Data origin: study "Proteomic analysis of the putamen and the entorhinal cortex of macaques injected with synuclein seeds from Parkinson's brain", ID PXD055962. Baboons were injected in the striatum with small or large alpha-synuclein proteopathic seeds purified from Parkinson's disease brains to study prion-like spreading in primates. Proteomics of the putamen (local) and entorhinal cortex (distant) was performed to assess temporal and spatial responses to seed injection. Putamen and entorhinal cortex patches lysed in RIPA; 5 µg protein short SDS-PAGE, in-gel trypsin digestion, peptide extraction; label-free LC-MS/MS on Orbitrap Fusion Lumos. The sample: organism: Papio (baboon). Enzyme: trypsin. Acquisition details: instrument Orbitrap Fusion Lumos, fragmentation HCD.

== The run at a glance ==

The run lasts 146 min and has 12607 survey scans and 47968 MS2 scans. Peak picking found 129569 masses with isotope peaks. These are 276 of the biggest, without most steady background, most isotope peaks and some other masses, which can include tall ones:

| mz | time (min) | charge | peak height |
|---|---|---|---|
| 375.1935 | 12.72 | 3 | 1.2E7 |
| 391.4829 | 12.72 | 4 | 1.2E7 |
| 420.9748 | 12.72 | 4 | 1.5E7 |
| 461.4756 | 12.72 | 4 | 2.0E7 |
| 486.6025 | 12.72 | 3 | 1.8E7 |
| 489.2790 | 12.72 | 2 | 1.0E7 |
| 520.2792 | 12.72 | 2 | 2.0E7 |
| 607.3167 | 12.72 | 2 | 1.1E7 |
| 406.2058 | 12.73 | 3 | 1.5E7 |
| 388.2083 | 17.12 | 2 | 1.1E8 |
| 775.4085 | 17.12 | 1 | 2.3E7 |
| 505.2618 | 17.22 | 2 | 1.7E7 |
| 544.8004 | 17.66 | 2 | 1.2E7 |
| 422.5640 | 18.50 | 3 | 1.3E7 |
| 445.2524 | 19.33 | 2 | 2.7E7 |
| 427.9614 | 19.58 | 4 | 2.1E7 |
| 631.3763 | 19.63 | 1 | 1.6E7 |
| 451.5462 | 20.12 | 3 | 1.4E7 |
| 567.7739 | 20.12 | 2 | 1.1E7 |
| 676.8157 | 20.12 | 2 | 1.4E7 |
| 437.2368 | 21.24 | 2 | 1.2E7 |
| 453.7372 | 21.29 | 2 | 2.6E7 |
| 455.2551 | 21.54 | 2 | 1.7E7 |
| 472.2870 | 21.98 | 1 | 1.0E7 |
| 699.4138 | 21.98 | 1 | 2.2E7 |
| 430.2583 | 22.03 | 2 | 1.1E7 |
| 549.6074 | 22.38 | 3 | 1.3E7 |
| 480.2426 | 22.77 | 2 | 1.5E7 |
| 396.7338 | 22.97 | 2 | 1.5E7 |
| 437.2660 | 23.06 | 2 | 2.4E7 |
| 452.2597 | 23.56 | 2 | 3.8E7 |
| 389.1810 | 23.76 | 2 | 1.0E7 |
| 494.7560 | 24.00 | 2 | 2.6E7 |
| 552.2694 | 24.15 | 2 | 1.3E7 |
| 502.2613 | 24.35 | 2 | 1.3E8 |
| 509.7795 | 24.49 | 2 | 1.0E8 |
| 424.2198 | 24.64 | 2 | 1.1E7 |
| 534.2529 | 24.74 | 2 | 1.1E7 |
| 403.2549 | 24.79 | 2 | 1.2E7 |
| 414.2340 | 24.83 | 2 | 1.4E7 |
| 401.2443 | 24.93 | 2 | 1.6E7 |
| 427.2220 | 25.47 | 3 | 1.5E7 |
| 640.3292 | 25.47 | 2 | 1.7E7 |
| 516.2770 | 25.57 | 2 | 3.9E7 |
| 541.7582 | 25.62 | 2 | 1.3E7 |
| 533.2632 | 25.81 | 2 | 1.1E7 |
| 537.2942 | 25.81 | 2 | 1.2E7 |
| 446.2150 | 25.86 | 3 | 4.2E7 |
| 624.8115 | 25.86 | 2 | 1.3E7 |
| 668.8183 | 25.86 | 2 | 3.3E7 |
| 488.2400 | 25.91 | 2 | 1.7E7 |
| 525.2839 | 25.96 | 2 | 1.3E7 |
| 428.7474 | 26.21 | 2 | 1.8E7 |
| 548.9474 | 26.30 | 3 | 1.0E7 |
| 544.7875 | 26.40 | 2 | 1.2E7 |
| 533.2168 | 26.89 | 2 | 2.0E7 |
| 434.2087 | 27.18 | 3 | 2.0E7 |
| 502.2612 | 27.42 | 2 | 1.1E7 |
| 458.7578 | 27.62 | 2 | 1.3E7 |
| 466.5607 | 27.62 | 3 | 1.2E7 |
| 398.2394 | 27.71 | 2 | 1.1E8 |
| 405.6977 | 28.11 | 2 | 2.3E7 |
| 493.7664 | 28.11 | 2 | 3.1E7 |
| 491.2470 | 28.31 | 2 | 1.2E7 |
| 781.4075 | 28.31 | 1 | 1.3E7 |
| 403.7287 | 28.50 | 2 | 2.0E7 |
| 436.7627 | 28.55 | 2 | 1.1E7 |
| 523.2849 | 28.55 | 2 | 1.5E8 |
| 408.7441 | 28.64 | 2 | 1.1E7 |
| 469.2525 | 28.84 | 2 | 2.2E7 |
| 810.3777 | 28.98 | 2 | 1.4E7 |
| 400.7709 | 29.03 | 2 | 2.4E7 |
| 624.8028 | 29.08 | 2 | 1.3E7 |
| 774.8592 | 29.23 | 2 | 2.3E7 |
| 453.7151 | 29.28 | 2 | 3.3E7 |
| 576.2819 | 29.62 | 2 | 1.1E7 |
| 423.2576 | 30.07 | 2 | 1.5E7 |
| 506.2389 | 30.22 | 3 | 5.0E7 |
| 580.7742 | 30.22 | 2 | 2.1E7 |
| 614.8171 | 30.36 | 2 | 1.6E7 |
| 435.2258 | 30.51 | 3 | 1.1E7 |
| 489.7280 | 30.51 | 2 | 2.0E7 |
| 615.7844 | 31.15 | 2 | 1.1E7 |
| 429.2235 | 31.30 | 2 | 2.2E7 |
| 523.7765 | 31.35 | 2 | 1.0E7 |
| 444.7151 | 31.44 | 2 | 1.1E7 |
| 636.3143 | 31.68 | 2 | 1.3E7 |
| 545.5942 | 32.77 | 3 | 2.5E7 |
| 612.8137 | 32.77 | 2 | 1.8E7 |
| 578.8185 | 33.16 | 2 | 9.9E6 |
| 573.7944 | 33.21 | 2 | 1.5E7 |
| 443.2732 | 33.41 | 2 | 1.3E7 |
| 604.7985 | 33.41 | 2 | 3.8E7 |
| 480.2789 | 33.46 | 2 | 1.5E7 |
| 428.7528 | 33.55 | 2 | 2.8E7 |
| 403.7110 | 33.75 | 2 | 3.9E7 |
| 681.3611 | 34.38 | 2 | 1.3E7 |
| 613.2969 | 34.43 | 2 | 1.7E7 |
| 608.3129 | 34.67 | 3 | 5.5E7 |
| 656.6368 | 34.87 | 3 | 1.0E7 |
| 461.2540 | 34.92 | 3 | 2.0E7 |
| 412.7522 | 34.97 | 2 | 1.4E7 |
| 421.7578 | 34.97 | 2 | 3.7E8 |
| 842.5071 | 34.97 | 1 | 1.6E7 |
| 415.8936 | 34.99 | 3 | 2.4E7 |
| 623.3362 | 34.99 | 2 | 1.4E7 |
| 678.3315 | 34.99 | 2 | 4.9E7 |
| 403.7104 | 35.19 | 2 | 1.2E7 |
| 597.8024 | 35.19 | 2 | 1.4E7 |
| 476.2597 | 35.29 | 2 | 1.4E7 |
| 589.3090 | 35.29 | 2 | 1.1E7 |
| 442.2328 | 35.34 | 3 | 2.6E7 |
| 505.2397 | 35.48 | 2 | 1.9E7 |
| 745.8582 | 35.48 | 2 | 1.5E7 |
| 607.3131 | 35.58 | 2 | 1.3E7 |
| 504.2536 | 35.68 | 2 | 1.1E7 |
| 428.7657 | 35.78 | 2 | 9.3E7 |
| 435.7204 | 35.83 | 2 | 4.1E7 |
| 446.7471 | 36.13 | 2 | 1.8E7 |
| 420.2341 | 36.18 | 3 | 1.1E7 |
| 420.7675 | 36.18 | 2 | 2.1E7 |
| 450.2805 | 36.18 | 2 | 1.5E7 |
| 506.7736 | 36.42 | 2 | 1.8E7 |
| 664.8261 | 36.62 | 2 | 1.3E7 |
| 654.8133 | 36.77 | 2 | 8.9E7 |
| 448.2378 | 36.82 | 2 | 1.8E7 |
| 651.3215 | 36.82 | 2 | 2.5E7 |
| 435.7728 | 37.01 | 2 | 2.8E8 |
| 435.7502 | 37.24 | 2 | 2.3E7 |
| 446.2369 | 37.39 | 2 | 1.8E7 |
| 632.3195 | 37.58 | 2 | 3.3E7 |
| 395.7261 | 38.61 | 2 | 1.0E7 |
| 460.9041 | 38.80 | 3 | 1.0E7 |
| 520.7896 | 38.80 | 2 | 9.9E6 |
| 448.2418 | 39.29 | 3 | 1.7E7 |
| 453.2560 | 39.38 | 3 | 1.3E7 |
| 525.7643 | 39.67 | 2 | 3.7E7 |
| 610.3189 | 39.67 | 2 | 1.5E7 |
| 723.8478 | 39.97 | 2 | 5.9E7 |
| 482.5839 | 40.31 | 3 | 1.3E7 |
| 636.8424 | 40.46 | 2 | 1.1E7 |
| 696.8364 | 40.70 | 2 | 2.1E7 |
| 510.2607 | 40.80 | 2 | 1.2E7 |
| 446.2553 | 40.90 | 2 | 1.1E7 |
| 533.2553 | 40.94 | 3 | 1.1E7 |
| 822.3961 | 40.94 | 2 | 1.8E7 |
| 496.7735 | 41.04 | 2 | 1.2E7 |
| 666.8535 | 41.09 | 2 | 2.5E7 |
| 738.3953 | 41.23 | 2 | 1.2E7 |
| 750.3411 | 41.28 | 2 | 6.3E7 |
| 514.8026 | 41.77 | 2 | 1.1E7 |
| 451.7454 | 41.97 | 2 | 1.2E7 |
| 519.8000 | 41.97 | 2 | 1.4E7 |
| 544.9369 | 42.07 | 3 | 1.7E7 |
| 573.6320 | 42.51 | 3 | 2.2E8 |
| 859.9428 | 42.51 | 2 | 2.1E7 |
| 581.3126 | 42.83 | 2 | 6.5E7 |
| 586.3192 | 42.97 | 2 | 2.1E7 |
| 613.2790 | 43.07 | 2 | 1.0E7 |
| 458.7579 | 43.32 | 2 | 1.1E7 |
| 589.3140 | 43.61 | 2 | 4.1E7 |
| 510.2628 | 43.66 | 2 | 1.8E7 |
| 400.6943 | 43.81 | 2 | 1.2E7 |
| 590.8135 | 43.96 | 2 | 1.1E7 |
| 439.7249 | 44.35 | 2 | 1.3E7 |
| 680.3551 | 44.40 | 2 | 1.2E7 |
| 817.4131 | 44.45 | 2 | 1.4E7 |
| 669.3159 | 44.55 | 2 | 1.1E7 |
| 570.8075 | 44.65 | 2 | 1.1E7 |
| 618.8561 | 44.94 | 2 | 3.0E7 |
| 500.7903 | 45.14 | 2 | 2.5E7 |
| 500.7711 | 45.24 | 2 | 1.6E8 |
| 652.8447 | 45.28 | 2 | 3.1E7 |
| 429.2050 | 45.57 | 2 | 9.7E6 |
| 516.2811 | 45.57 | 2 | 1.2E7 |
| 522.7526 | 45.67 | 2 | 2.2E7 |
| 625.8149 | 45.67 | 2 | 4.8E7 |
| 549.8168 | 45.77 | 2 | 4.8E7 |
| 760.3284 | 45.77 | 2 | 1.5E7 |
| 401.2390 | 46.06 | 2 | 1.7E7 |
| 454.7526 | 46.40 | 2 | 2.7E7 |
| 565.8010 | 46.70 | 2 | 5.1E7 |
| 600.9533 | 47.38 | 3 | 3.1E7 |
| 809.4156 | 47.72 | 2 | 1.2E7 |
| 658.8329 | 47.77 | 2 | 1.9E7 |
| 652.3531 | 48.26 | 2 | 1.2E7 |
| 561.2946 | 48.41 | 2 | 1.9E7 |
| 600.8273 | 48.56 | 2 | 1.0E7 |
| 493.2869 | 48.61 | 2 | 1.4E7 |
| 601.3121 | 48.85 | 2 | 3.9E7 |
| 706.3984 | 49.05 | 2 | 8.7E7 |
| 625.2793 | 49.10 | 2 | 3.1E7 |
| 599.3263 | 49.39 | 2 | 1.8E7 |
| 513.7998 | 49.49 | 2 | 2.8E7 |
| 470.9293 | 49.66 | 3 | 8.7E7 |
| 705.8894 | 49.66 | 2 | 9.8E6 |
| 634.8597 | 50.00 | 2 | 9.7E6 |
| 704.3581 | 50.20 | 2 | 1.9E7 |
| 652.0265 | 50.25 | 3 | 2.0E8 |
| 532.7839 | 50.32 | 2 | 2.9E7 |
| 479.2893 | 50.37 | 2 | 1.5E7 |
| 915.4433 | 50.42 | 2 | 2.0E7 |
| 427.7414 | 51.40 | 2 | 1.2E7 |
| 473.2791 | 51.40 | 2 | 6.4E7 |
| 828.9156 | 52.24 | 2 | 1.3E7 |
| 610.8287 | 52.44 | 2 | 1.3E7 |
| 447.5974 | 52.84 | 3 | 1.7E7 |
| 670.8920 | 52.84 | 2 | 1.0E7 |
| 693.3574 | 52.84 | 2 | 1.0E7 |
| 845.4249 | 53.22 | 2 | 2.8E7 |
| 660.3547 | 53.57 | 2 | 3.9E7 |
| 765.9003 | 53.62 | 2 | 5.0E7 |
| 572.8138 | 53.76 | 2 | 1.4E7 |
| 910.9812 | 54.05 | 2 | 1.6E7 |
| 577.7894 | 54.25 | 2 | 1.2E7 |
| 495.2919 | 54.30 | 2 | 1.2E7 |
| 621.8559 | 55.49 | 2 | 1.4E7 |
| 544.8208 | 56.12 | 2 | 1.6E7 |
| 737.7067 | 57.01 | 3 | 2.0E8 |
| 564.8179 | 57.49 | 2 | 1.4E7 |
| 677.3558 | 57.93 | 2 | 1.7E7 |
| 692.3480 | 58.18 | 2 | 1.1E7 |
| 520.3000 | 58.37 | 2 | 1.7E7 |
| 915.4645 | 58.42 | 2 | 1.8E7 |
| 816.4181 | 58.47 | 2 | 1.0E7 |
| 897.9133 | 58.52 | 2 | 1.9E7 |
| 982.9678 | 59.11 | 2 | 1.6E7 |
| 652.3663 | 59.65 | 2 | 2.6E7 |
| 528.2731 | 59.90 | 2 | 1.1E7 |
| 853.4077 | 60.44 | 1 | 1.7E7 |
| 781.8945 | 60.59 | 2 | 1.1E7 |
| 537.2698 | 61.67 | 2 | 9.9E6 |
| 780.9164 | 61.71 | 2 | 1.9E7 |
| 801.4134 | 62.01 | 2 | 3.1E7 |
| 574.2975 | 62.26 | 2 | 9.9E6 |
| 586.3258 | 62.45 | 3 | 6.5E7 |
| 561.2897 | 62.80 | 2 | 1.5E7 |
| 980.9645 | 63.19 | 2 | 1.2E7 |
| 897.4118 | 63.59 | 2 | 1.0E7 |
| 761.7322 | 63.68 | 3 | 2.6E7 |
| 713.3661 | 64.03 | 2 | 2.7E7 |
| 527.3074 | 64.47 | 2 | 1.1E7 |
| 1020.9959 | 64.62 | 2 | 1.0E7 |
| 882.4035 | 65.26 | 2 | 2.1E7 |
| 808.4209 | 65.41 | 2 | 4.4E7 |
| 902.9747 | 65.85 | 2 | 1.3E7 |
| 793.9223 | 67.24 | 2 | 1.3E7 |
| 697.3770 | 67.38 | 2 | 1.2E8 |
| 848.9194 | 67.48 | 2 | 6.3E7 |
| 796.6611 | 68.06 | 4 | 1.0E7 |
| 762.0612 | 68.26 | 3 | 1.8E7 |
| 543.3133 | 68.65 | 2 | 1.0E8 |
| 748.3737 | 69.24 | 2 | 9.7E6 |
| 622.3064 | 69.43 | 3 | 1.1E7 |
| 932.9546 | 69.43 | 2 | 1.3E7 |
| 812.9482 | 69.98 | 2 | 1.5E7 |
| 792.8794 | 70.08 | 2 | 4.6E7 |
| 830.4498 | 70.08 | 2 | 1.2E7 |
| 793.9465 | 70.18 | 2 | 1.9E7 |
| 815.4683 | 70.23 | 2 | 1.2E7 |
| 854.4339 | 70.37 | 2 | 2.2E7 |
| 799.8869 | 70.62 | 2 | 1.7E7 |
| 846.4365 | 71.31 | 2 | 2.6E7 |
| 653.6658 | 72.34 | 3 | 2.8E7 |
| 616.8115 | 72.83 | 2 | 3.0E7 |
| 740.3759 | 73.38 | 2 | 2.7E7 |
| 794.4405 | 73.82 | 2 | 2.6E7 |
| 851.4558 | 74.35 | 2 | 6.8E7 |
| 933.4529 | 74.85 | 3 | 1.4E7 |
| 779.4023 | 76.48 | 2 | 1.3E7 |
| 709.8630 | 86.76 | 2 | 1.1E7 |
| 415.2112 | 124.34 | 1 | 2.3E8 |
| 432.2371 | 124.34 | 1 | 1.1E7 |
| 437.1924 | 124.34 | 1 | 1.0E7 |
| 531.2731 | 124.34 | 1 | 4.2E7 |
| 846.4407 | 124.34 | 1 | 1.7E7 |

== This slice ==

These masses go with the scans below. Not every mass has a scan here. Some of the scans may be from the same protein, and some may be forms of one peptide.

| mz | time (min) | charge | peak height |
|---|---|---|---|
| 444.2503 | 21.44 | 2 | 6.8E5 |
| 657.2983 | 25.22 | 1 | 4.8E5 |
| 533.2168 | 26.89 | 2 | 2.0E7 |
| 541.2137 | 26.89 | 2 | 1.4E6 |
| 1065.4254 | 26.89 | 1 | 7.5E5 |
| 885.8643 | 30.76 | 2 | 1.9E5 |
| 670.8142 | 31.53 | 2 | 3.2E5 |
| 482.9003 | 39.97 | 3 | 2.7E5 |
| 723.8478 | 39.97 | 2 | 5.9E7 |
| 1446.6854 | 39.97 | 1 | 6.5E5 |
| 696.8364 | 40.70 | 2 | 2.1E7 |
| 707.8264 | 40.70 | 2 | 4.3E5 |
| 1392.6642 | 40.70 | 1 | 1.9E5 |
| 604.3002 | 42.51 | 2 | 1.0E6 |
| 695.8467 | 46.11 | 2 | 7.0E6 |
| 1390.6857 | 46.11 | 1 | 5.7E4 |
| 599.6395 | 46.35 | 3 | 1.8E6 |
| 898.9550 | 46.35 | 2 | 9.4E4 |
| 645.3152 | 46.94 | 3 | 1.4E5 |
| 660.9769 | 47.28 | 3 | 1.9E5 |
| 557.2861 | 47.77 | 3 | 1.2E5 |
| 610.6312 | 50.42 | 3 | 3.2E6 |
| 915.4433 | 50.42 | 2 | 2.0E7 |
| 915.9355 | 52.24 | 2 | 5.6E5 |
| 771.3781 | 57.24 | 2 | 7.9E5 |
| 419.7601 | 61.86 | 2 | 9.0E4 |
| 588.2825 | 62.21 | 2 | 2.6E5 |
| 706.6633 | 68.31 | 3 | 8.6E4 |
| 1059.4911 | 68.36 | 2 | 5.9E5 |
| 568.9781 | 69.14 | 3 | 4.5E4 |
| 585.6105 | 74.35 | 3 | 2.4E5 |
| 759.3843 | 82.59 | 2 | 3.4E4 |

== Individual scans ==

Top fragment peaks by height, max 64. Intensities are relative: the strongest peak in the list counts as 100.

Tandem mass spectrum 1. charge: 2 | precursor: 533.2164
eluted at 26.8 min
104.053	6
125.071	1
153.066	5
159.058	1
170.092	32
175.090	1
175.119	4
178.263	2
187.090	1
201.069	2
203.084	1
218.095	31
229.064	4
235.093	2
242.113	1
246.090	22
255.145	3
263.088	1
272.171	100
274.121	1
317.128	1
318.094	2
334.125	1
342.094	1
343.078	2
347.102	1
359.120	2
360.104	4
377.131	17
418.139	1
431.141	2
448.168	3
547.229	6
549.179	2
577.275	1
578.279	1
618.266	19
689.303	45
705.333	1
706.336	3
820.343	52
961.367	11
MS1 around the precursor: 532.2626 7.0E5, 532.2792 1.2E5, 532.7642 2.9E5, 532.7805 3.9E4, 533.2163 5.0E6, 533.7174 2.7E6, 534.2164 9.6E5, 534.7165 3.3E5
Ions assigned:
  104.053 imm. M
  175.090 MA-CO internal
  175.119 y1
  203.084 MA internal
  218.095 a2
  229.064 b2-NH3
  235.093 MM-CO internal
  246.090 b2
  255.145 y2-NH3
  263.088 MM internal
  272.171 y2
  274.121 y4++
  334.125 MMA internal
  347.102 AC[Carbamidomethyl]D internal
  359.120 b3-H2O
  360.104 b3-NH3
  377.131 b3
  418.139 AAC[Carbamidomethyl]D internal
  431.141 b4-NH3
  448.168 b4
  547.229 y4
  618.266 y5
  689.303 y6
  820.343 y7
Putative peptide: NMMAAC[Carbamidomethyl]DPR
Assignment confidence: high, 99%

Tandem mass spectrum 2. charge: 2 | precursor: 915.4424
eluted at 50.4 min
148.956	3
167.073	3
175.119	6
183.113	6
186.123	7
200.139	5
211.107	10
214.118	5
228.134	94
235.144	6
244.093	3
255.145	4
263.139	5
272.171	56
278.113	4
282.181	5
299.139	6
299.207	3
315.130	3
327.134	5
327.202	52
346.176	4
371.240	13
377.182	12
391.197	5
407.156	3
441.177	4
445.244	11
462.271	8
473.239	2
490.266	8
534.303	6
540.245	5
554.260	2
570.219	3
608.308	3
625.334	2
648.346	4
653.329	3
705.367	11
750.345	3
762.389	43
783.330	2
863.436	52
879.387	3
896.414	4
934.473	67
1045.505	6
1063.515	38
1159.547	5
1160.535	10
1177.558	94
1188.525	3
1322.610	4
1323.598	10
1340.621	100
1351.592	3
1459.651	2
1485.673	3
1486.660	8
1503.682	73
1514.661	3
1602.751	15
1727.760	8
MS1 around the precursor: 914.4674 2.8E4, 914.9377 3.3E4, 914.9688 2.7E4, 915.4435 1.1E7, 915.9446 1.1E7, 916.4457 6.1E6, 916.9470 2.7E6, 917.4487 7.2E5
Ions assigned:
  175.119 y1
  186.123 NV-CO internal
  200.139 a2
  211.107 b2-NH3
  214.118 NV internal
  228.134 b2
  235.144 VY-CO internal
  244.093 NE internal
  255.145 y2-NH3
  263.139 VY internal
  272.171 y2
  278.113 YN internal
  299.139 YY-CO internal
  299.207 a3
  315.130 NEA internal
  327.134 YY internal
  327.202 b3
  371.240 y3
  377.182 NVY internal
  407.156 YNE internal
  441.177 YYN internal
  462.271 a4
  473.239 b4-NH3
  490.266 b4
  534.303 y4
  540.245 NVYY internal
  570.219 YYNE internal
  625.334 a5
  648.346 y5
  653.329 b5
  705.367 y6
  750.345 b6-NH3
  762.389 y7
  863.436 y8
  879.387 b7-NH3
  896.414 b7
  934.473 y9
  1045.505 y10-H2O
  1063.515 y10
  1159.547 y11-H2O
  1160.535 y11-NH3
  1177.558 y11
  1322.610 y12-H2O
  1323.598 y12-NH3
  1340.621 y12
  1459.651 b13
  1485.673 y13-H2O
  1486.660 y13-NH3
  1503.682 y13
  1602.751 y14
Putative peptide: INVYYNEATGGNYVPR
Assignment confidence: high, 99%

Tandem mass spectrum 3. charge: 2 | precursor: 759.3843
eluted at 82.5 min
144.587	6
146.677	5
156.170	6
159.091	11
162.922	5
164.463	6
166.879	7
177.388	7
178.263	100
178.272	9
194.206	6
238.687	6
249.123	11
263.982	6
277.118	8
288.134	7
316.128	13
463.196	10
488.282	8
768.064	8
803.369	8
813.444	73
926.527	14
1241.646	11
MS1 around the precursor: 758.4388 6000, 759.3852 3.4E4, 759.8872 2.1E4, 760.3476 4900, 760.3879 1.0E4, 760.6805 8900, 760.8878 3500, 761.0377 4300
Ions assigned:
  159.091 imm. W
  249.123 a2
  277.118 b2
  288.134 EW-CO internal
  316.128 EW internal
  463.196 b3
  488.282 y4
  813.444 y7
  926.527 y8
  1241.646 y10
Putative peptide: FEWELPLDEALR
Assignment confidence: fairly high, 90%

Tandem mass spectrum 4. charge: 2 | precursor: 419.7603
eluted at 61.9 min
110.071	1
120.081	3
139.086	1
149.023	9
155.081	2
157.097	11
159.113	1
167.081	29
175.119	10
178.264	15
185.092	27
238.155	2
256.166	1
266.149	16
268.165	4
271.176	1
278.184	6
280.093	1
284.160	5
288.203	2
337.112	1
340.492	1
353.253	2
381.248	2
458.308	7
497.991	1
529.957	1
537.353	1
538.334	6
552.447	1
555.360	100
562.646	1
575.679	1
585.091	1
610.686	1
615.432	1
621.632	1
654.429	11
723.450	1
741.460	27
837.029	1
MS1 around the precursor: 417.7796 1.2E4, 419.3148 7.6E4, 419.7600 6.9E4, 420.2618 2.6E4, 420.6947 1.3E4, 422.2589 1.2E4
Ions assigned:
  155.081 PG internal
  157.097 a2
  167.081 b2-H2O
  175.119 y1
  185.092 b2
  256.166 a3
  266.149 b3-H2O
  268.165 PGL internal
  271.176 y2-NH3
  278.184 y5++
  284.160 b3
  288.203 y2
  381.248 PGLL internal
  458.308 y4
  538.334 y5-NH3
  555.360 y5
  654.429 y6
  723.450 y7-H2O
  741.460 y7
Putative peptide: PSVPGLLR
Assignment confidence: high, 99%

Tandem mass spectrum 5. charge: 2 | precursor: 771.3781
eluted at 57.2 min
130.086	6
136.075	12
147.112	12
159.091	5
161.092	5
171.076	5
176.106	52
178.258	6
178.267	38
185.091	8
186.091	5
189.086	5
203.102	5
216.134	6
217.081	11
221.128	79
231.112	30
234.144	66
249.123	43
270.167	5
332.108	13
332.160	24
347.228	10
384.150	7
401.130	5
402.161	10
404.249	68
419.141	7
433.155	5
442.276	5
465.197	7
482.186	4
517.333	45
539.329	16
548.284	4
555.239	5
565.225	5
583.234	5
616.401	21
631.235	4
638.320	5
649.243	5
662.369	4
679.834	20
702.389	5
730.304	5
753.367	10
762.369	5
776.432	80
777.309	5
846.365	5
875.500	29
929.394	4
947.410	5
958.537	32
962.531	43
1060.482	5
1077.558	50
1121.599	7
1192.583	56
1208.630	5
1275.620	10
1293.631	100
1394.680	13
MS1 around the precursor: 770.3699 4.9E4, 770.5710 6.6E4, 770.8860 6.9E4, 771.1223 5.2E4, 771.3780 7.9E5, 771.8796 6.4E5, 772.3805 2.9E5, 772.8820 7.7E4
Ions assigned:
  130.086 y1-NH3
  147.112 y1
  185.091 TT-H2O internal
  189.086 TD-CO internal
  203.102 TT internal
  216.134 y2-H2O
  217.081 TD internal
  221.128 a2
  231.112 b2-H2O
  234.144 y2
  249.123 b2
  332.108 TDD internal
  332.160 b3-H2O
  347.228 y3
  404.249 y4
  419.141 TDDS internal
  433.155 TTDD internal
  465.197 b4
  517.333 y5
  616.401 y6
  638.320 y12-H2O++
  649.243 b6-H2O
  762.369 precursor-H2O++
  776.432 y7
  875.500 y8
  962.531 y9
  1077.558 y10
  1192.583 y11
  1275.620 y12-H2O
  1293.631 y12
  1394.680 y13
Putative peptide: FTTDDSVC[Carbamidomethyl]VLGISK
Assignment confidence: high, 99%

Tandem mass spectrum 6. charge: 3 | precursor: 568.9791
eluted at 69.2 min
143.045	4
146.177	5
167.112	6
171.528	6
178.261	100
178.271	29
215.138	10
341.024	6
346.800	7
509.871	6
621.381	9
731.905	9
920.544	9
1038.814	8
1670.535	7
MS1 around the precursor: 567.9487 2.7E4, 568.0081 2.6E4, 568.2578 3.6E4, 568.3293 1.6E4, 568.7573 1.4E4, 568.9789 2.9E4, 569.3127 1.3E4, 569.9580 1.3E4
Ions assigned:
  215.138 a2
  621.381 y5
  731.905 y12++
  920.544 y7
Putative peptide: LEPQSMVWLPVLHR
Assignment confidence: low, 60%

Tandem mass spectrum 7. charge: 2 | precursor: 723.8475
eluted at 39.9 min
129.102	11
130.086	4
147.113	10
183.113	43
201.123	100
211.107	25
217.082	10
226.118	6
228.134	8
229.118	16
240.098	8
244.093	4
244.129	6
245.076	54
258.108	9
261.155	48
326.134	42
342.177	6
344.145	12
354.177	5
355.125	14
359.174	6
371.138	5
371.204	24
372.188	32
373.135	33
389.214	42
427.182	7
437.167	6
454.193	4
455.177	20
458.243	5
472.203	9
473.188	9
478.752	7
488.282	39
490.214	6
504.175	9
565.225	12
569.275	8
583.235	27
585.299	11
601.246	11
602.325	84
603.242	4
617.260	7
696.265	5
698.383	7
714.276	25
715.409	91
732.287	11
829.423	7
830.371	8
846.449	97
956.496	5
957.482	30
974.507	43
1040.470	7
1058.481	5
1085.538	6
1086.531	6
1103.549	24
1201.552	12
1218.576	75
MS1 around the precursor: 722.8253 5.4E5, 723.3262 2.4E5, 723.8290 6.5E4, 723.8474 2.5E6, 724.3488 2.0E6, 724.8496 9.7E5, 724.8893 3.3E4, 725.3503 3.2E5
Ions assigned:
  129.102 y1-H2O
  130.086 y1-NH3
  147.113 y1
  201.123 a2
  211.107 b2-H2O
  217.082 DE-CO internal
  228.134 LN internal
  229.118 b2
  240.098 EQ-H2O internal
  244.129 y2-NH3
  245.076 DE internal
  258.108 EQ internal
  261.155 y2
  326.134 b3-H2O
  342.177 NVQ internal
  344.145 b3
  355.125 DEQ-H2O internal
  359.174 MLN internal
  371.204 y3-H2O
  372.188 y3-NH3
  373.135 DEQ internal
  389.214 y3
  455.177 b4-H2O
  458.243 MLNV internal
  472.203 VDEQ internal
  473.188 b4
  488.282 y4
  504.175 DEQM internal
  583.235 b5-H2O
  585.299 y5-NH3
  601.246 b5
  602.325 y5
  698.383 y6-NH3
  714.276 b6-H2O
  715.409 y6
  732.287 b6
  829.423 y7-NH3
  846.449 y7
  957.482 y8-NH3
  974.507 y8
  1040.470 b9-H2O
  1058.481 b9
  1085.538 y9-H2O
  1086.531 y9-NH3
  1103.549 y9
  1201.552 y10-NH3
  1218.576 y10
Putative peptide: EVDEQMLNVQNK
Assignment confidence: high, 99%

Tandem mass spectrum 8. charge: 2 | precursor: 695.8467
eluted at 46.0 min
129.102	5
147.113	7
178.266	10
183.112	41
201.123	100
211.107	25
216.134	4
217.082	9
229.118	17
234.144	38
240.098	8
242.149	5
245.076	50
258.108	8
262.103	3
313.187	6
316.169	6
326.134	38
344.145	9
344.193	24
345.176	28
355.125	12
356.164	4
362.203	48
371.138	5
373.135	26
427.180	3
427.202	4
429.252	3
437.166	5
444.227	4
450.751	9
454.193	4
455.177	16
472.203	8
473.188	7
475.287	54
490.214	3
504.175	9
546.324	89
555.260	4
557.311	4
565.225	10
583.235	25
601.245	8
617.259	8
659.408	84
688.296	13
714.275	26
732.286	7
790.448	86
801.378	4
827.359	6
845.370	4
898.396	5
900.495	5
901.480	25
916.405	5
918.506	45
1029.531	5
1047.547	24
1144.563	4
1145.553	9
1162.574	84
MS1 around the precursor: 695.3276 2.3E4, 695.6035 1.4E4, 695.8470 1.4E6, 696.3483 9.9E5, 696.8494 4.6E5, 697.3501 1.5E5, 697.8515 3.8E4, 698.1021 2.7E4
Ions assigned:
  129.102 y1-H2O
  147.113 y1
  201.123 a2
  211.107 b2-H2O
  216.134 y2-H2O
  217.082 DE-CO internal
  229.118 b2
  234.144 y2
  240.098 EQ-H2O internal
  242.149 IQ internal
  245.076 DE internal
  258.108 EQ internal
  313.187 AIQ internal
  316.169 MLA internal
  326.134 b3-H2O
  344.145 b3
  344.193 y3-H2O
  345.176 y3-NH3
  355.125 DEQ-H2O internal
  362.203 y3
  373.135 DEQ internal
  429.252 MLAI internal
  444.227 QMLA internal
  450.751 y8-H2O++
  455.177 b4-H2O
  472.203 VDEQ internal
  473.188 b4
  475.287 y4
  504.175 DEQM internal
  546.324 y5
  583.235 b5-H2O
  601.245 b5
  659.408 y6
  714.275 b6-H2O
  732.286 b6
  790.448 y7
  827.359 b7-H2O
  845.370 b7
  898.396 b8-H2O
  900.495 y8-H2O
  901.480 y8-NH3
  916.405 b8
  918.506 y8
  1029.531 y9-H2O
  1047.547 y9
  1144.563 y10-H2O
  1145.553 y10-NH3
  1162.574 y10
Putative peptide: EVDEQMLAIQSK
Assignment confidence: high, 99%

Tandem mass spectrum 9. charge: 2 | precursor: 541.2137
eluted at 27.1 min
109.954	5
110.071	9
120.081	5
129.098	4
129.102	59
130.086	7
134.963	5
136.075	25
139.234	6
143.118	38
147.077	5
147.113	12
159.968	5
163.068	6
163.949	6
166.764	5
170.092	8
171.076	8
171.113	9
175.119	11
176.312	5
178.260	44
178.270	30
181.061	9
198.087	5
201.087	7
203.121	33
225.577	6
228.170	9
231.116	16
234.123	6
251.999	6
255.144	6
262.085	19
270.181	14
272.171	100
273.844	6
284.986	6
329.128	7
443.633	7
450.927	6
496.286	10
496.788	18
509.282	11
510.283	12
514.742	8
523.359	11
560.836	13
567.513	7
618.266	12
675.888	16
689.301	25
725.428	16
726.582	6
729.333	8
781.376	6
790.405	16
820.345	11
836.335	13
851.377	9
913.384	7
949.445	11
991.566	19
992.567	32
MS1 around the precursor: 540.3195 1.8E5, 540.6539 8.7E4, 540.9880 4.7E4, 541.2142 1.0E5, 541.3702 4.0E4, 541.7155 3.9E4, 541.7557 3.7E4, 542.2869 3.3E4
Relative to scan 1, the neutral mass is about 15.99 Da heavier. The peaks in common include that scan's y1, y2, y5, y6 and y7. Shifted by that mass: that scan's b2 to 262.085.
Ions assigned:
  175.119 y1
  198.087 b2-CH4SO
  255.144 y2-NH3
  262.085 b2
  272.171 y2
  329.128 b3-CH4SO
  618.266 y5
  689.301 y6
  820.345 y7
Putative peptide: NM[Oxidation]MAAC[Carbamidomethyl]DPR
Assignment confidence: medium, 65%
Also possible: NMM[Oxidation]AAC[Carbamidomethyl]DPR (very low, 35%)

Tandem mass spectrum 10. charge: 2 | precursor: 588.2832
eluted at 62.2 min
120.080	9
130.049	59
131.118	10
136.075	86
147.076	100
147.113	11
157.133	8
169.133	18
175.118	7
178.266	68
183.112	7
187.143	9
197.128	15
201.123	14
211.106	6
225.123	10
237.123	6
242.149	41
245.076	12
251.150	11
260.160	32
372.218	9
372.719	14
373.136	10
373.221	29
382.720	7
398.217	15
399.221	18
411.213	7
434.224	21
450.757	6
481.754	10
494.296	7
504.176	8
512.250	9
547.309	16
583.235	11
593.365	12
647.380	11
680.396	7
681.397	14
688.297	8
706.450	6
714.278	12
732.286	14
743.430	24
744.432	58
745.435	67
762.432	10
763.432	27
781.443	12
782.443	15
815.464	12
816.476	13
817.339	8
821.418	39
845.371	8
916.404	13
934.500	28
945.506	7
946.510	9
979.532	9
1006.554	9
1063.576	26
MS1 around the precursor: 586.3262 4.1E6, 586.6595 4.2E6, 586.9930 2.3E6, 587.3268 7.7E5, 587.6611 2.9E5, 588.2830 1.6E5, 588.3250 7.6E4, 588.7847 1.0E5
Against scan 8, the neutral mass is about 215.13 Da lighter. The peaks in common include that scan's b6, b7 and b8. Shifted by that mass: that scan's y3 to 147.076 (y1 here), y4 to 260.160 (y2 here).
Ions assigned:
  130.049 y1-NH3
  147.076 y1
  201.123 a2
  211.106 b2-H2O
  242.149 y2-H2O
  260.160 y2
  373.136 DEQ internal
  504.176 DEQM internal
  583.235 b5-H2O
  714.278 b6-H2O
  732.286 b6
  845.371 b7
  916.404 b8
Putative peptide: EVDEQMLAIQ
Assignment confidence: medium, 70%

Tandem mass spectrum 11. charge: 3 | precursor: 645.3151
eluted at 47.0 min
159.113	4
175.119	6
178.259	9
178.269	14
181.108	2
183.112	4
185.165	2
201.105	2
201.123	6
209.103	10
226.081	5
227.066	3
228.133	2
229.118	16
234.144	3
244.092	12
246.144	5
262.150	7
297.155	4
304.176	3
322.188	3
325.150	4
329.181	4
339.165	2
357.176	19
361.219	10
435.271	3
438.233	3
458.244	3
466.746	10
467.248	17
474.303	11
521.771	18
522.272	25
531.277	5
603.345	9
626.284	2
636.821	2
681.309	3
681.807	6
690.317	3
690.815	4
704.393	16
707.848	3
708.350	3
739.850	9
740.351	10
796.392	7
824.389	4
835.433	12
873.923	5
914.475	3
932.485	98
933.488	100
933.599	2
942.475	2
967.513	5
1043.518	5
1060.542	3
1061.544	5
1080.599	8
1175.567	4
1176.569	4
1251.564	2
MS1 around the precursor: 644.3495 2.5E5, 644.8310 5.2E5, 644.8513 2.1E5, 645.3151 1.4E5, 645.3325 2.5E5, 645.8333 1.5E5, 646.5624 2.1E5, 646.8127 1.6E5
Ions assigned:
  201.123 y2-NH3
  226.081 b2-H2O
  227.066 b2-NH3
  244.092 b2
  325.150 b3-H2O
  329.181 y3-H2O
  438.233 b4-H2O
  626.284 y10++
  681.309 y11-H2O++
  681.807 y11-NH3++
  690.317 y11++
  690.815 y11++ 13C
  707.848 y12-CH4SO++
  708.350 y12-CH4SO++ 13C
  739.850 y12++
  740.351 y12++ 13C
  796.392 y13++
  1251.564 y10
Putative peptide: ENVLVQTLNHEM[Oxidation]YEAK
Assignment confidence: fairly high, 90%
Probably mixed in: LDQPMTEIVSR, charge 2, m/z 644.83; its peaks: y1 175.119, b2 229.118, y2 262.150, b3 357.176, y3 361.219, y4 474.303, y5 603.345, y6 704.393, y7 835.433, y8 932.485, y9 1060.542, y10 1175.567

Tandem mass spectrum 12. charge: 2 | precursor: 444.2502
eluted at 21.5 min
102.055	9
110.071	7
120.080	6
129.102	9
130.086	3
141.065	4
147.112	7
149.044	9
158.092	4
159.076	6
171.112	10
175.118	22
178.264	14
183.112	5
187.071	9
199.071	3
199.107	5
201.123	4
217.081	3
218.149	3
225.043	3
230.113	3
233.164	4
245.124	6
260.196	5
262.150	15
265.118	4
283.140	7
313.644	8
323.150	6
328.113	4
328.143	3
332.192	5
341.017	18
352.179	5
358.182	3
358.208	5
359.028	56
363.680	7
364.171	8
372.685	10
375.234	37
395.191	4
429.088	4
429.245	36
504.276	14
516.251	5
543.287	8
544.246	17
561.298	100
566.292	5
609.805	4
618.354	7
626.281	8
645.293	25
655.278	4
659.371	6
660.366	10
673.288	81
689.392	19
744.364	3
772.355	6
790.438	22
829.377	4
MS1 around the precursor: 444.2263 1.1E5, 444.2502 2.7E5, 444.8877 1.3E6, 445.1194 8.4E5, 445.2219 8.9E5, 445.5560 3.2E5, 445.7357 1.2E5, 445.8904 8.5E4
Ions assigned:
  158.092 y1-NH3
  175.118 y1
  245.124 y2-NH3
  262.150 y2
  358.208 y3-NH3
  375.234 y3
  543.287 y5-H2O
  561.298 y5
Putative peptide: KPTADLSR
Assignment confidence: low, 40%
Also possible: KAPSEISR (very low, 20%)

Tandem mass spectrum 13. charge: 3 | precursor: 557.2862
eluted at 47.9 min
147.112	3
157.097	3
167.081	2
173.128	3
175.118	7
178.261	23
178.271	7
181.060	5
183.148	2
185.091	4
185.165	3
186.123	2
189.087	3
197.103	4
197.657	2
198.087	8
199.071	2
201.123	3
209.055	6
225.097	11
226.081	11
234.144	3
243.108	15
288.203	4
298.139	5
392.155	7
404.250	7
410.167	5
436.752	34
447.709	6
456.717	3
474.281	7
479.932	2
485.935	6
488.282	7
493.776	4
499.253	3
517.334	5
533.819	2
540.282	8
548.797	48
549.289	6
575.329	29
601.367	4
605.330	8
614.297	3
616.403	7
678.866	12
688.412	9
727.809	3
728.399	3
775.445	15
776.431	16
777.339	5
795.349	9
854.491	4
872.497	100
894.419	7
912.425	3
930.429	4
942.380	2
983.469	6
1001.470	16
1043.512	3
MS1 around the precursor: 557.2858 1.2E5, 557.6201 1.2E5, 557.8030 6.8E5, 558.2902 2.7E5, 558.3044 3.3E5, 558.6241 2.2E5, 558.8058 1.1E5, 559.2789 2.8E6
Compared with scan 5, the neutral mass is about 128.10 Da heavier. Recurring here: scan 5's y1, y2, y4, y5, y6 and y7.
Ions assigned:
  147.112 y1
  234.144 y2
  404.250 y4
  447.709 b8++
  517.334 y5
  616.403 y6
  776.431 y7
  777.339 b7-H2O
  795.349 b7
  894.419 b8
Putative peptide: KFTTDDSVC[Carbamidomethyl]VLGISK
Assignment confidence: fairly high, 90%
Probably mixed in: QNPSITWIR, charge 2, m/z 557.80; its peaks: y1 175.118, b2 243.108, y2 288.203, y3 474.281, y4 575.329, y5 688.412, y6 775.445, y7 872.497

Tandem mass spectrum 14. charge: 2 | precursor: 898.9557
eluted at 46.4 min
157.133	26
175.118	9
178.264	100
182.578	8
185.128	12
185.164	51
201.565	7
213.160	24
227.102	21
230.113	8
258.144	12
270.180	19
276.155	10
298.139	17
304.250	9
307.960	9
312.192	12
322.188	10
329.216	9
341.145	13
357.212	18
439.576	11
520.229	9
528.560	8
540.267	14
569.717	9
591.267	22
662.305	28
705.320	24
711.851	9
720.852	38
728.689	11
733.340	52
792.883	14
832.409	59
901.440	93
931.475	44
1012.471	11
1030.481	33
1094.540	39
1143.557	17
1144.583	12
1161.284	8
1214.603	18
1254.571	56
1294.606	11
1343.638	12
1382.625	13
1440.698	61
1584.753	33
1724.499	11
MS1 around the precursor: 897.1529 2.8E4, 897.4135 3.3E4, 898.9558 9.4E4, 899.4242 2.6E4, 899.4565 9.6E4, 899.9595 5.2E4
Ions assigned:
  157.133 AL-CO internal
  185.128 AL internal
  185.164 a2
  213.160 b2
  227.102 PE internal
  258.144 y2-H2O
  270.180 b3
  276.155 y2
  298.139 PEA internal
  329.216 a4
  357.212 b4
  540.267 PEALE internal
  705.320 y5
  711.851 y12-H2O++
  720.852 y12++
  792.883 y14++
  901.440 y7
  1012.471 y8-H2O
  1030.481 y8
  1143.557 y9
  1214.603 y10
  1343.638 y11
  1440.698 y12
  1584.753 y14
Putative peptide: VLGSPEALEPVHYEEK
Assignment confidence: high, 99%

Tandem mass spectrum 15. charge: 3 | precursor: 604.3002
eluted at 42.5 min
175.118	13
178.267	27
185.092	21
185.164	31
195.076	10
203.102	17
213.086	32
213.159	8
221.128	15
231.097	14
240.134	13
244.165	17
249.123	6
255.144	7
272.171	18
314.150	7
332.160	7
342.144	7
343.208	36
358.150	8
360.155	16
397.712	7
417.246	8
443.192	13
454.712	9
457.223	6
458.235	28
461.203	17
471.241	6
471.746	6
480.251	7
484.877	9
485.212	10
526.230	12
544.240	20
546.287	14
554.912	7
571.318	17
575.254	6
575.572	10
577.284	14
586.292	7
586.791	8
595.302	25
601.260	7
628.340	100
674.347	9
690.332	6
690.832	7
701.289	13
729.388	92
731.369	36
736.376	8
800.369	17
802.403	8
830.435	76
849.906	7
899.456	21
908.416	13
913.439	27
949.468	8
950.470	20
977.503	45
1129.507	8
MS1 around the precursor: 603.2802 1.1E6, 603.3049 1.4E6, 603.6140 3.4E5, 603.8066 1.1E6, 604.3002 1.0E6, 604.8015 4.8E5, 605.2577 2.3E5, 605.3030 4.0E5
Ions assigned: none made
Putative peptide: not identified
Some peaks fit a peptide that may have been co-isolated: IVYGHLDDPAGQEIER, charge 3, m/z 604.63; its peaks: y1 175.118, b2 213.159, y3 417.246, y4 546.287, y5 674.347, y6 731.369, y7 802.403, y8 899.456, b8 913.439, y10 1129.507

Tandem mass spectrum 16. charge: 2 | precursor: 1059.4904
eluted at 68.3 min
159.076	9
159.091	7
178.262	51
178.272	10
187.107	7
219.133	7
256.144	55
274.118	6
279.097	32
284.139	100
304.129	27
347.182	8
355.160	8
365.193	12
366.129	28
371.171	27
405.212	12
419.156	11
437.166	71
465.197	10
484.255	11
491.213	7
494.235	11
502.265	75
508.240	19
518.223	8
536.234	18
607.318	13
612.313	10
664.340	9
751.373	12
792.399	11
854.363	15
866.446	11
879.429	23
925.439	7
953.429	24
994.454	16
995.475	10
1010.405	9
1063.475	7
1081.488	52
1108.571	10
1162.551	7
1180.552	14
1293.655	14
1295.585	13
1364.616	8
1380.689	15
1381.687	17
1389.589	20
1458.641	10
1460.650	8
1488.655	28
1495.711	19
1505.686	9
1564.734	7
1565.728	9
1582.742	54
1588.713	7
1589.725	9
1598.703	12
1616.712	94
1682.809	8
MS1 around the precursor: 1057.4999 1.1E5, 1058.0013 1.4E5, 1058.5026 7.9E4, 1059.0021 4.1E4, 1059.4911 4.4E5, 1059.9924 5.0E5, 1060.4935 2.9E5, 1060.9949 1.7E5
Ions assigned:
  159.076 b2
  159.091 imm. W
  187.107 VS internal
  219.133 y2
  256.144 PW-CO internal
  274.118 WS internal
  279.097 YD internal
  284.139 PW internal
  304.129 b3-H2O
  365.193 HVQ internal
  366.129 SYD internal
  371.171 PWS internal
  405.212 y3
  419.156 b4-H2O
  437.166 b4
  465.197 SYDV internal
  484.255 y4-H2O
  494.235 EHVQ internal
  502.265 y4
  508.240 a5
  518.223 b5-H2O
  536.234 b5
  612.313 y5-H2O
  866.446 y7
  1010.405 b10
  1108.571 y9
  1293.655 y11
  1380.689 y12
  1381.687 y12 13C
  1389.589 b13
  1488.655 b14
  1495.711 y13
  1564.734 y14-H2O
  1565.728 y14-NH3
  1582.742 y14
  1588.713 a15
  1589.725 a15 13C
  1598.703 b15-H2O
  1616.712 b15
Putative peptide: ASYDVSDSGQLEHVQPWSI
Assignment confidence: high, 99%

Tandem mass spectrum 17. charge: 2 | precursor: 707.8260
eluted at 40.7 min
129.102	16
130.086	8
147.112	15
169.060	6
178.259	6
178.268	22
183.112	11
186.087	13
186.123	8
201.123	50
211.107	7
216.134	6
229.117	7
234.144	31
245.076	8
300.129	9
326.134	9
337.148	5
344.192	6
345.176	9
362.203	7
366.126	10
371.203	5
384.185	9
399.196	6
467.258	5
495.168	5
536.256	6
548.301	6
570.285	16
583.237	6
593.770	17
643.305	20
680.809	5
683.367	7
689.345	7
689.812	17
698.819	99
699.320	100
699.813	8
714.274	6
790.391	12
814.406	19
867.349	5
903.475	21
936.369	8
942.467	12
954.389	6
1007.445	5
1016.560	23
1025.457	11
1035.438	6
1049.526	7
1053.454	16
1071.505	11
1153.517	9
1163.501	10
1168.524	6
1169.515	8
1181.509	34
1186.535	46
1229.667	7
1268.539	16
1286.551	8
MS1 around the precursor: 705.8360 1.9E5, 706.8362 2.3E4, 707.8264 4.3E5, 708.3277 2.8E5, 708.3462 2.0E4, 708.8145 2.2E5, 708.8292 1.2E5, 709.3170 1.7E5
Ions assigned: none made
Putative peptide: no confident match

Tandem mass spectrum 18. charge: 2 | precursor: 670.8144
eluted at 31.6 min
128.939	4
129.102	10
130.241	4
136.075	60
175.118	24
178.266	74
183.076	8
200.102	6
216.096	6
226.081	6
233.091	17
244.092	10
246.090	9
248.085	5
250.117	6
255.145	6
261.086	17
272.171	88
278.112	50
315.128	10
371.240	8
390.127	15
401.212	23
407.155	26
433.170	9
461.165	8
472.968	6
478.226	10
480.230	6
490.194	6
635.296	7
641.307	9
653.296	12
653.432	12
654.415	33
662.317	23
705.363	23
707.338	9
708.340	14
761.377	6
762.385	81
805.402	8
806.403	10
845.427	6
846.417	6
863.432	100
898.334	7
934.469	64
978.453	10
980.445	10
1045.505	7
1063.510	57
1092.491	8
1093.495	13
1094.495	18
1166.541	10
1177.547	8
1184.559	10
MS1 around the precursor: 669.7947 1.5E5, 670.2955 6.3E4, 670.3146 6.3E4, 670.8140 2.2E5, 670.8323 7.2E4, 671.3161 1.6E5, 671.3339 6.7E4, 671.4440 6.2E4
Compared with scan 2, this peptide measures about 489.26 Da lighter. Recurring here: scan 2's y2, y3, y6, y7, y8, y9, y10 and y11. Moved by the same mass: scan 2's b7 to 407.155 (b3 here).
Ions assigned:
  136.075 imm. Y
  175.118 y1
  216.096 TGG internal
  226.081 NE-H2O internal
  244.092 NE internal
  250.117 a2
  255.145 y2-NH3
  261.086 b2-NH3
  272.171 y2
  278.112 b2
  315.128 NEA internal
  371.240 y3
  390.127 b3-NH3
  407.155 b3
  461.165 b4-NH3
  705.363 y6
  762.385 y7
  845.427 y8-H2O
  863.432 y8
  934.469 y9
  1045.505 y10-H2O
  1063.510 y10
  1177.547 y11
Putative peptide: YNEATGGNYVPR
Assignment confidence: high, 99%

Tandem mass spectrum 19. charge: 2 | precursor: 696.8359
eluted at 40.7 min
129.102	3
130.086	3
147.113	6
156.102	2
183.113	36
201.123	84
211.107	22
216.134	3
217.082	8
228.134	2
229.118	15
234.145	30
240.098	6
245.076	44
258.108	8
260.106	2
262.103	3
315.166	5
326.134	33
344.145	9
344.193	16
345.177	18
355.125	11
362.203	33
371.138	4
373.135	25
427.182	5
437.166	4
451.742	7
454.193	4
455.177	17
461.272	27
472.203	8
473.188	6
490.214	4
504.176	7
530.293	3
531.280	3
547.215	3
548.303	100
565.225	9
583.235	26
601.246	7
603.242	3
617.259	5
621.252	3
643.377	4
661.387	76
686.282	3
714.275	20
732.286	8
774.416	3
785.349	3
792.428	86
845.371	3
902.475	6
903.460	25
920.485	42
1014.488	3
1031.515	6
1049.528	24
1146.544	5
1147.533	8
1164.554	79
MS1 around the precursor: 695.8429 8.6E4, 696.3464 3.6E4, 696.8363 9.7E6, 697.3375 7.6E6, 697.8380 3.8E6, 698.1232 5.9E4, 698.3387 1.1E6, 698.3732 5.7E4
Ions assigned:
  129.102 y1-H2O
  130.086 y1-NH3
  147.113 y1
  201.123 a2
  211.107 b2-H2O
  216.134 y2-H2O
  217.082 DE-CO internal
  228.134 VQ internal
  229.118 b2
  234.145 y2
  240.098 EQ-H2O internal
  245.076 DE internal
  258.108 EQ internal
  260.106 QM internal
  315.166 SVQ internal
  326.134 b3-H2O
  344.145 b3
  344.193 y3-H2O
  345.177 y3-NH3
  355.125 DEQ-H2O internal
  362.203 y3
  373.135 DEQ internal
  451.742 y8-H2O++
  455.177 b4-H2O
  461.272 y4
  472.203 VDEQ internal
  473.188 b4
  504.176 DEQM internal
  530.293 y5-H2O
  531.280 y5-NH3
  548.303 y5
  583.235 b5-H2O
  601.246 b5
  643.377 y6-H2O
  661.387 y6
  714.275 b6-H2O
  732.286 b6
  774.416 y7-H2O
  792.428 y7
  845.371 b7
  902.475 y8-H2O
  903.460 y8-NH3
  920.485 y8
  1031.515 y9-H2O
  1049.528 y9
  1146.544 y10-H2O
  1147.533 y10-NH3
  1164.554 y10
Putative peptide: EVDEQMLSVQSK
Assignment confidence: high, 99%

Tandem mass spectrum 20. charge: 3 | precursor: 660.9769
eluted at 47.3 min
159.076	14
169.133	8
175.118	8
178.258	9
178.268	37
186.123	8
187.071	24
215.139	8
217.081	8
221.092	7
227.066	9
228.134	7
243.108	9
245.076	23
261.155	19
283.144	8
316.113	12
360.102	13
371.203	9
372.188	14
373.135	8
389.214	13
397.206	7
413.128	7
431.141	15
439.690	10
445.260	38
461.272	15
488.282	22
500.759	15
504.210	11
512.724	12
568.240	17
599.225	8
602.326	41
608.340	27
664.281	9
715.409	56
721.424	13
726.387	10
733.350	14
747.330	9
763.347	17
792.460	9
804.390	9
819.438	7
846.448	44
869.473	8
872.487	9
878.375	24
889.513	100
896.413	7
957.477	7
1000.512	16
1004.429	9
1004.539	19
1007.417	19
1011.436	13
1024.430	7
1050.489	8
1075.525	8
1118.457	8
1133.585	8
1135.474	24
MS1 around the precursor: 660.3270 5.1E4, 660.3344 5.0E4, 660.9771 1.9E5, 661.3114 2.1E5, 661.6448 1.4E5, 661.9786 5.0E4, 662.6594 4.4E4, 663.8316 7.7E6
Relative to scan 7, the neutral mass is about 534.23 Da heavier. Recurring here: scan 7's y2, y3, y4, y5, y6 and y7. Shifted by that mass: scan 7's b2 to 763.347 (b6 here), b3 to 878.375 (b7 here), b4 to 1007.417 (b8 here), b5 to 1135.474 (b9 here).
Ions assigned:
  261.155 y2
  371.203 y3-H2O
  372.188 y3-NH3
  373.135 DEQ internal
  389.214 y3
  439.690 b7++
  488.282 y4
  504.210 b8++
  568.240 b9++
  602.326 y5
  664.281 b5
  715.409 y6
  747.330 b12++
  763.347 b6
  846.448 y7
  878.375 b7
  957.477 y8-NH3
  1007.417 b8
  1118.457 b9-NH3
  1135.474 b9
Putative peptide: MSMK[Carbamidomethyl]EVDEQMLNVQNK
Assignment confidence: low, 50%
Also possible: MSMKE[Carbamidomethyl]VDEQMLNVQNK (very low, 10%)

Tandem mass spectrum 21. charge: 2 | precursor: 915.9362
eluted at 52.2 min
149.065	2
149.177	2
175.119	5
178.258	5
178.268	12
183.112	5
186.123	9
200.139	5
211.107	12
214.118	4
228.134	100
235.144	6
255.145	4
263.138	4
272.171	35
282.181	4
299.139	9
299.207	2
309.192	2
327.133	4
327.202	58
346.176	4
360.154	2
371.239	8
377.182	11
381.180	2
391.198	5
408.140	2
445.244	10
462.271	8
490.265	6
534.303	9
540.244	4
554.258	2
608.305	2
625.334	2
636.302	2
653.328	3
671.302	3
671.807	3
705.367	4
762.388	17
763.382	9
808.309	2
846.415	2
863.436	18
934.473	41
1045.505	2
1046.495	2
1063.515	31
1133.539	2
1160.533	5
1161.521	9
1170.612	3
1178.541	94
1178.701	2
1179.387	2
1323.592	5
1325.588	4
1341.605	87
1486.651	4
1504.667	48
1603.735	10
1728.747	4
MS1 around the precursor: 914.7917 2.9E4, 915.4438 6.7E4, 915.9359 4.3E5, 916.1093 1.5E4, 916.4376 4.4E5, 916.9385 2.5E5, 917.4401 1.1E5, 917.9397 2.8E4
Compared with scan 2, the neutral mass is about 0.99 Da heavier. Shared peaks include that scan's y2, y3, y4, y6, y7, y8, y9 and y10. Shifted by that mass: that scan's y11 to 1178.541, y12 to 1341.605, y13 to 1504.667, y14 to 1603.735.
Ions assigned:
  175.119 y1
  186.123 NV-CO internal
  200.139 a2
  211.107 b2-NH3
  214.118 NV internal
  228.134 b2
  235.144 VY-CO internal
  255.145 y2-NH3
  263.138 VY internal
  272.171 y2
  299.139 YY-CO internal
  299.207 a3
  309.192 b3-H2O
  327.133 YY internal
  327.202 b3
  371.239 y3
  377.182 NVY internal
  408.140 YN[Deamidated]E internal
  462.271 a4
  490.265 b4
  534.303 y4
  540.244 NVYY internal
  625.334 a5
  636.302 b5-NH3
  653.328 b5
  671.302 y12++
  671.807 y12++ 13C
  705.367 y6
  762.388 y7
  846.415 y8-NH3
  863.436 y8
  934.473 y9
  1045.505 y10-H2O
  1046.495 y10-NH3
  1063.515 y10
  1160.533 y11-H2O
  1161.521 y11-NH3
  1178.541 y11
  1323.592 y12-H2O
  1341.605 y12
  1486.651 y13-H2O
  1504.667 y13
  1603.735 y14
Putative peptide: INVYYN[Deamidated]EATGGNYVPR
Assignment confidence: high, 99%

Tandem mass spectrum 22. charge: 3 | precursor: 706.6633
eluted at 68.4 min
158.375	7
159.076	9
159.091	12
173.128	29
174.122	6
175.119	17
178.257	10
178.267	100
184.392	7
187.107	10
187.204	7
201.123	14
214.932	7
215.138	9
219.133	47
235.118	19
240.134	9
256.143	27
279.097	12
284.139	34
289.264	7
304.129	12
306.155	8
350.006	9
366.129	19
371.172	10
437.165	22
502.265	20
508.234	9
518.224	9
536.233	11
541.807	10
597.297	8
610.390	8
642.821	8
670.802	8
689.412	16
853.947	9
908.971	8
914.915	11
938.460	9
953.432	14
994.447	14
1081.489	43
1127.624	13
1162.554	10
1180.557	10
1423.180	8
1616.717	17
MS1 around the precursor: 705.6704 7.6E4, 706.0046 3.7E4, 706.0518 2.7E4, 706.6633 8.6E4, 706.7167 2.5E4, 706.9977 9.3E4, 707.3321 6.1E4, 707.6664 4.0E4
Same neutral mass as scan 16, in a different charge state and at about the same time. Recurring here: scan 16's b2, b4, b5, b15, y2 and y4.
Ions assigned:
  159.076 b2
  159.091 imm. W
  201.123 y2-H2O
  219.133 y2
  304.129 b3-H2O
  366.129 SYD internal
  371.172 PWS internal
  437.165 b4
  502.265 y4
  518.224 b5-H2O
  536.233 b5
  1616.717 b15
Putative peptide: ASYDVSDSGQLEHVQPWSI
Assignment confidence: fairly high, 90%

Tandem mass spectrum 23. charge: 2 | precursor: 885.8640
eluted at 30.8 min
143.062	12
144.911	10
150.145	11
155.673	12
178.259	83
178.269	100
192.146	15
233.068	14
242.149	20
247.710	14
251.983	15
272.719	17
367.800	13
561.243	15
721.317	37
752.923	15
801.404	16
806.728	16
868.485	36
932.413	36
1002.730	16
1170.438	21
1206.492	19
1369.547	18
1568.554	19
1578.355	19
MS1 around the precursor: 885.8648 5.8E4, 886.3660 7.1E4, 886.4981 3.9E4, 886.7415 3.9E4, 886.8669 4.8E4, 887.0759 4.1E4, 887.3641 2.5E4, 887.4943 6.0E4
Ions assigned:
  242.149 b2
  721.317 y6
  932.413 y8
  1206.492 y10
  1369.547 y11
Putative peptide: LQC[Carbamidomethyl]YNC[Carbamidomethyl]PNPTTDC[Carbamidomethyl]K
Assignment confidence: fairly high, 90%

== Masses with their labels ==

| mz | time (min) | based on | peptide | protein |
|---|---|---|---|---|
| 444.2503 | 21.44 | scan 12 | KPTADLSR (only a guess) | - |
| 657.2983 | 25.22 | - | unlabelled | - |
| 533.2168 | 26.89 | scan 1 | NMMAAC[Carbamidomethyl]DPR | TUBB4B |
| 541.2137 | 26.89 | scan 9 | NM[Oxidation]MAAC[Carbamidomethyl]DPR (site uncertain) | TUBB4B |
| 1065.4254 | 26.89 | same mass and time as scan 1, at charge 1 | NMMAAC[Carbamidomethyl]DPR | TUBB4B |
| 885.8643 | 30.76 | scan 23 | LQC[Carbamidomethyl]YNC[Carbamidomethyl]PNPTTDC[Carbamidomethyl]K | CD59 |
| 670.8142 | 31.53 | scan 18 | YNEATGGNYVPR | a variant or close relative of TUBB4B |
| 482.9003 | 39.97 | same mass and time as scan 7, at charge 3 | EVDEQMLNVQNK | TUBB4B |
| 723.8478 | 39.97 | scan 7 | EVDEQMLNVQNK | TUBB4B |
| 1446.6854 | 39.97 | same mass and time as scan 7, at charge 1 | EVDEQMLNVQNK | TUBB4B |
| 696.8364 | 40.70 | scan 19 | EVDEQMLSVQSK | a variant or close relative of TUBB4B |
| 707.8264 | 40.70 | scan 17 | unlabelled | - |
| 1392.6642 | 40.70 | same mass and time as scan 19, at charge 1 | EVDEQMLSVQSK | a variant or close relative of TUBB4B |
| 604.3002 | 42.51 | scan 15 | unlabelled | - |
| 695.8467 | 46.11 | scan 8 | EVDEQMLAIQSK | a variant or close relative of TUBB4B |
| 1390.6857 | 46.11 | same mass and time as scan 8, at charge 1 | EVDEQMLAIQSK | a variant or close relative of TUBB4B |
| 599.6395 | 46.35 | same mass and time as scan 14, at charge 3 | VLGSPEALEPVHYEEK | MAOB |
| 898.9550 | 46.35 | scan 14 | VLGSPEALEPVHYEEK | MAOB |
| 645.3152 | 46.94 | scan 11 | ENVLVQTLNHEM[Oxidation]YEAK | MAOB |
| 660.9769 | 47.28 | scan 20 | MSMK[Carbamidomethyl]EVDEQMLNVQNK (uncertain) | TUBB4B, if the peptide is right |
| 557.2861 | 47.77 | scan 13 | KFTTDDSVC[Carbamidomethyl]VLGISK | PFKP |
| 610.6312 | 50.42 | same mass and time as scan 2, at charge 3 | INVYYNEATGGNYVPR | a variant or close relative of TUBB4B |
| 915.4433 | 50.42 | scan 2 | INVYYNEATGGNYVPR | a variant or close relative of TUBB4B |
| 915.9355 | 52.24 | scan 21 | INVYYN[Deamidated]EATGGNYVPR | a variant or close relative of TUBB4B |
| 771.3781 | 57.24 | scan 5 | FTTDDSVC[Carbamidomethyl]VLGISK | PFKP |
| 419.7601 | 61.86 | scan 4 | PSVPGLLR | MAOB |
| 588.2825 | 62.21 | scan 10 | EVDEQMLAIQ (uncertain) | a variant or close relative of TUBB4B, if the peptide is right |
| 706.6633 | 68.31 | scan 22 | ASYDVSDSGQLEHVQPWSI | PFKP |
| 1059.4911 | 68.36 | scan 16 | ASYDVSDSGQLEHVQPWSI | PFKP |
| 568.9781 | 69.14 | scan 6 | LEPQSMVWLPVLHR (uncertain) | DMD, if the peptide is right |
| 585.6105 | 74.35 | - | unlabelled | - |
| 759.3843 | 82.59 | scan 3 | FEWELPLDEALR | ESYT1 |

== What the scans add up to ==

- Scans 1, 2, 7, 8, 9, 18, 19 and 21: 6 peptides of Tubulin beta chain (TUBB4B, A0A2I3LVF9, Papio anubis) or of its close relatives. Scans 10 and 20 may belong here too.
- Scans 4, 11 and 14: 3 peptides of Amine oxidase (MAOB, A0A096P0S6, Papio anubis). These scans cover residues 235-250, 363-378 and 479-486 of its 512 residues.
- Scans 5, 13, 16 and 22: 3 peptides of ATP-dependent 6-phosphofructokinase (PFKP, A0A8I5MY08, Papio anubis). These scans cover residues 723-737 and 779-797 of its 797 residues.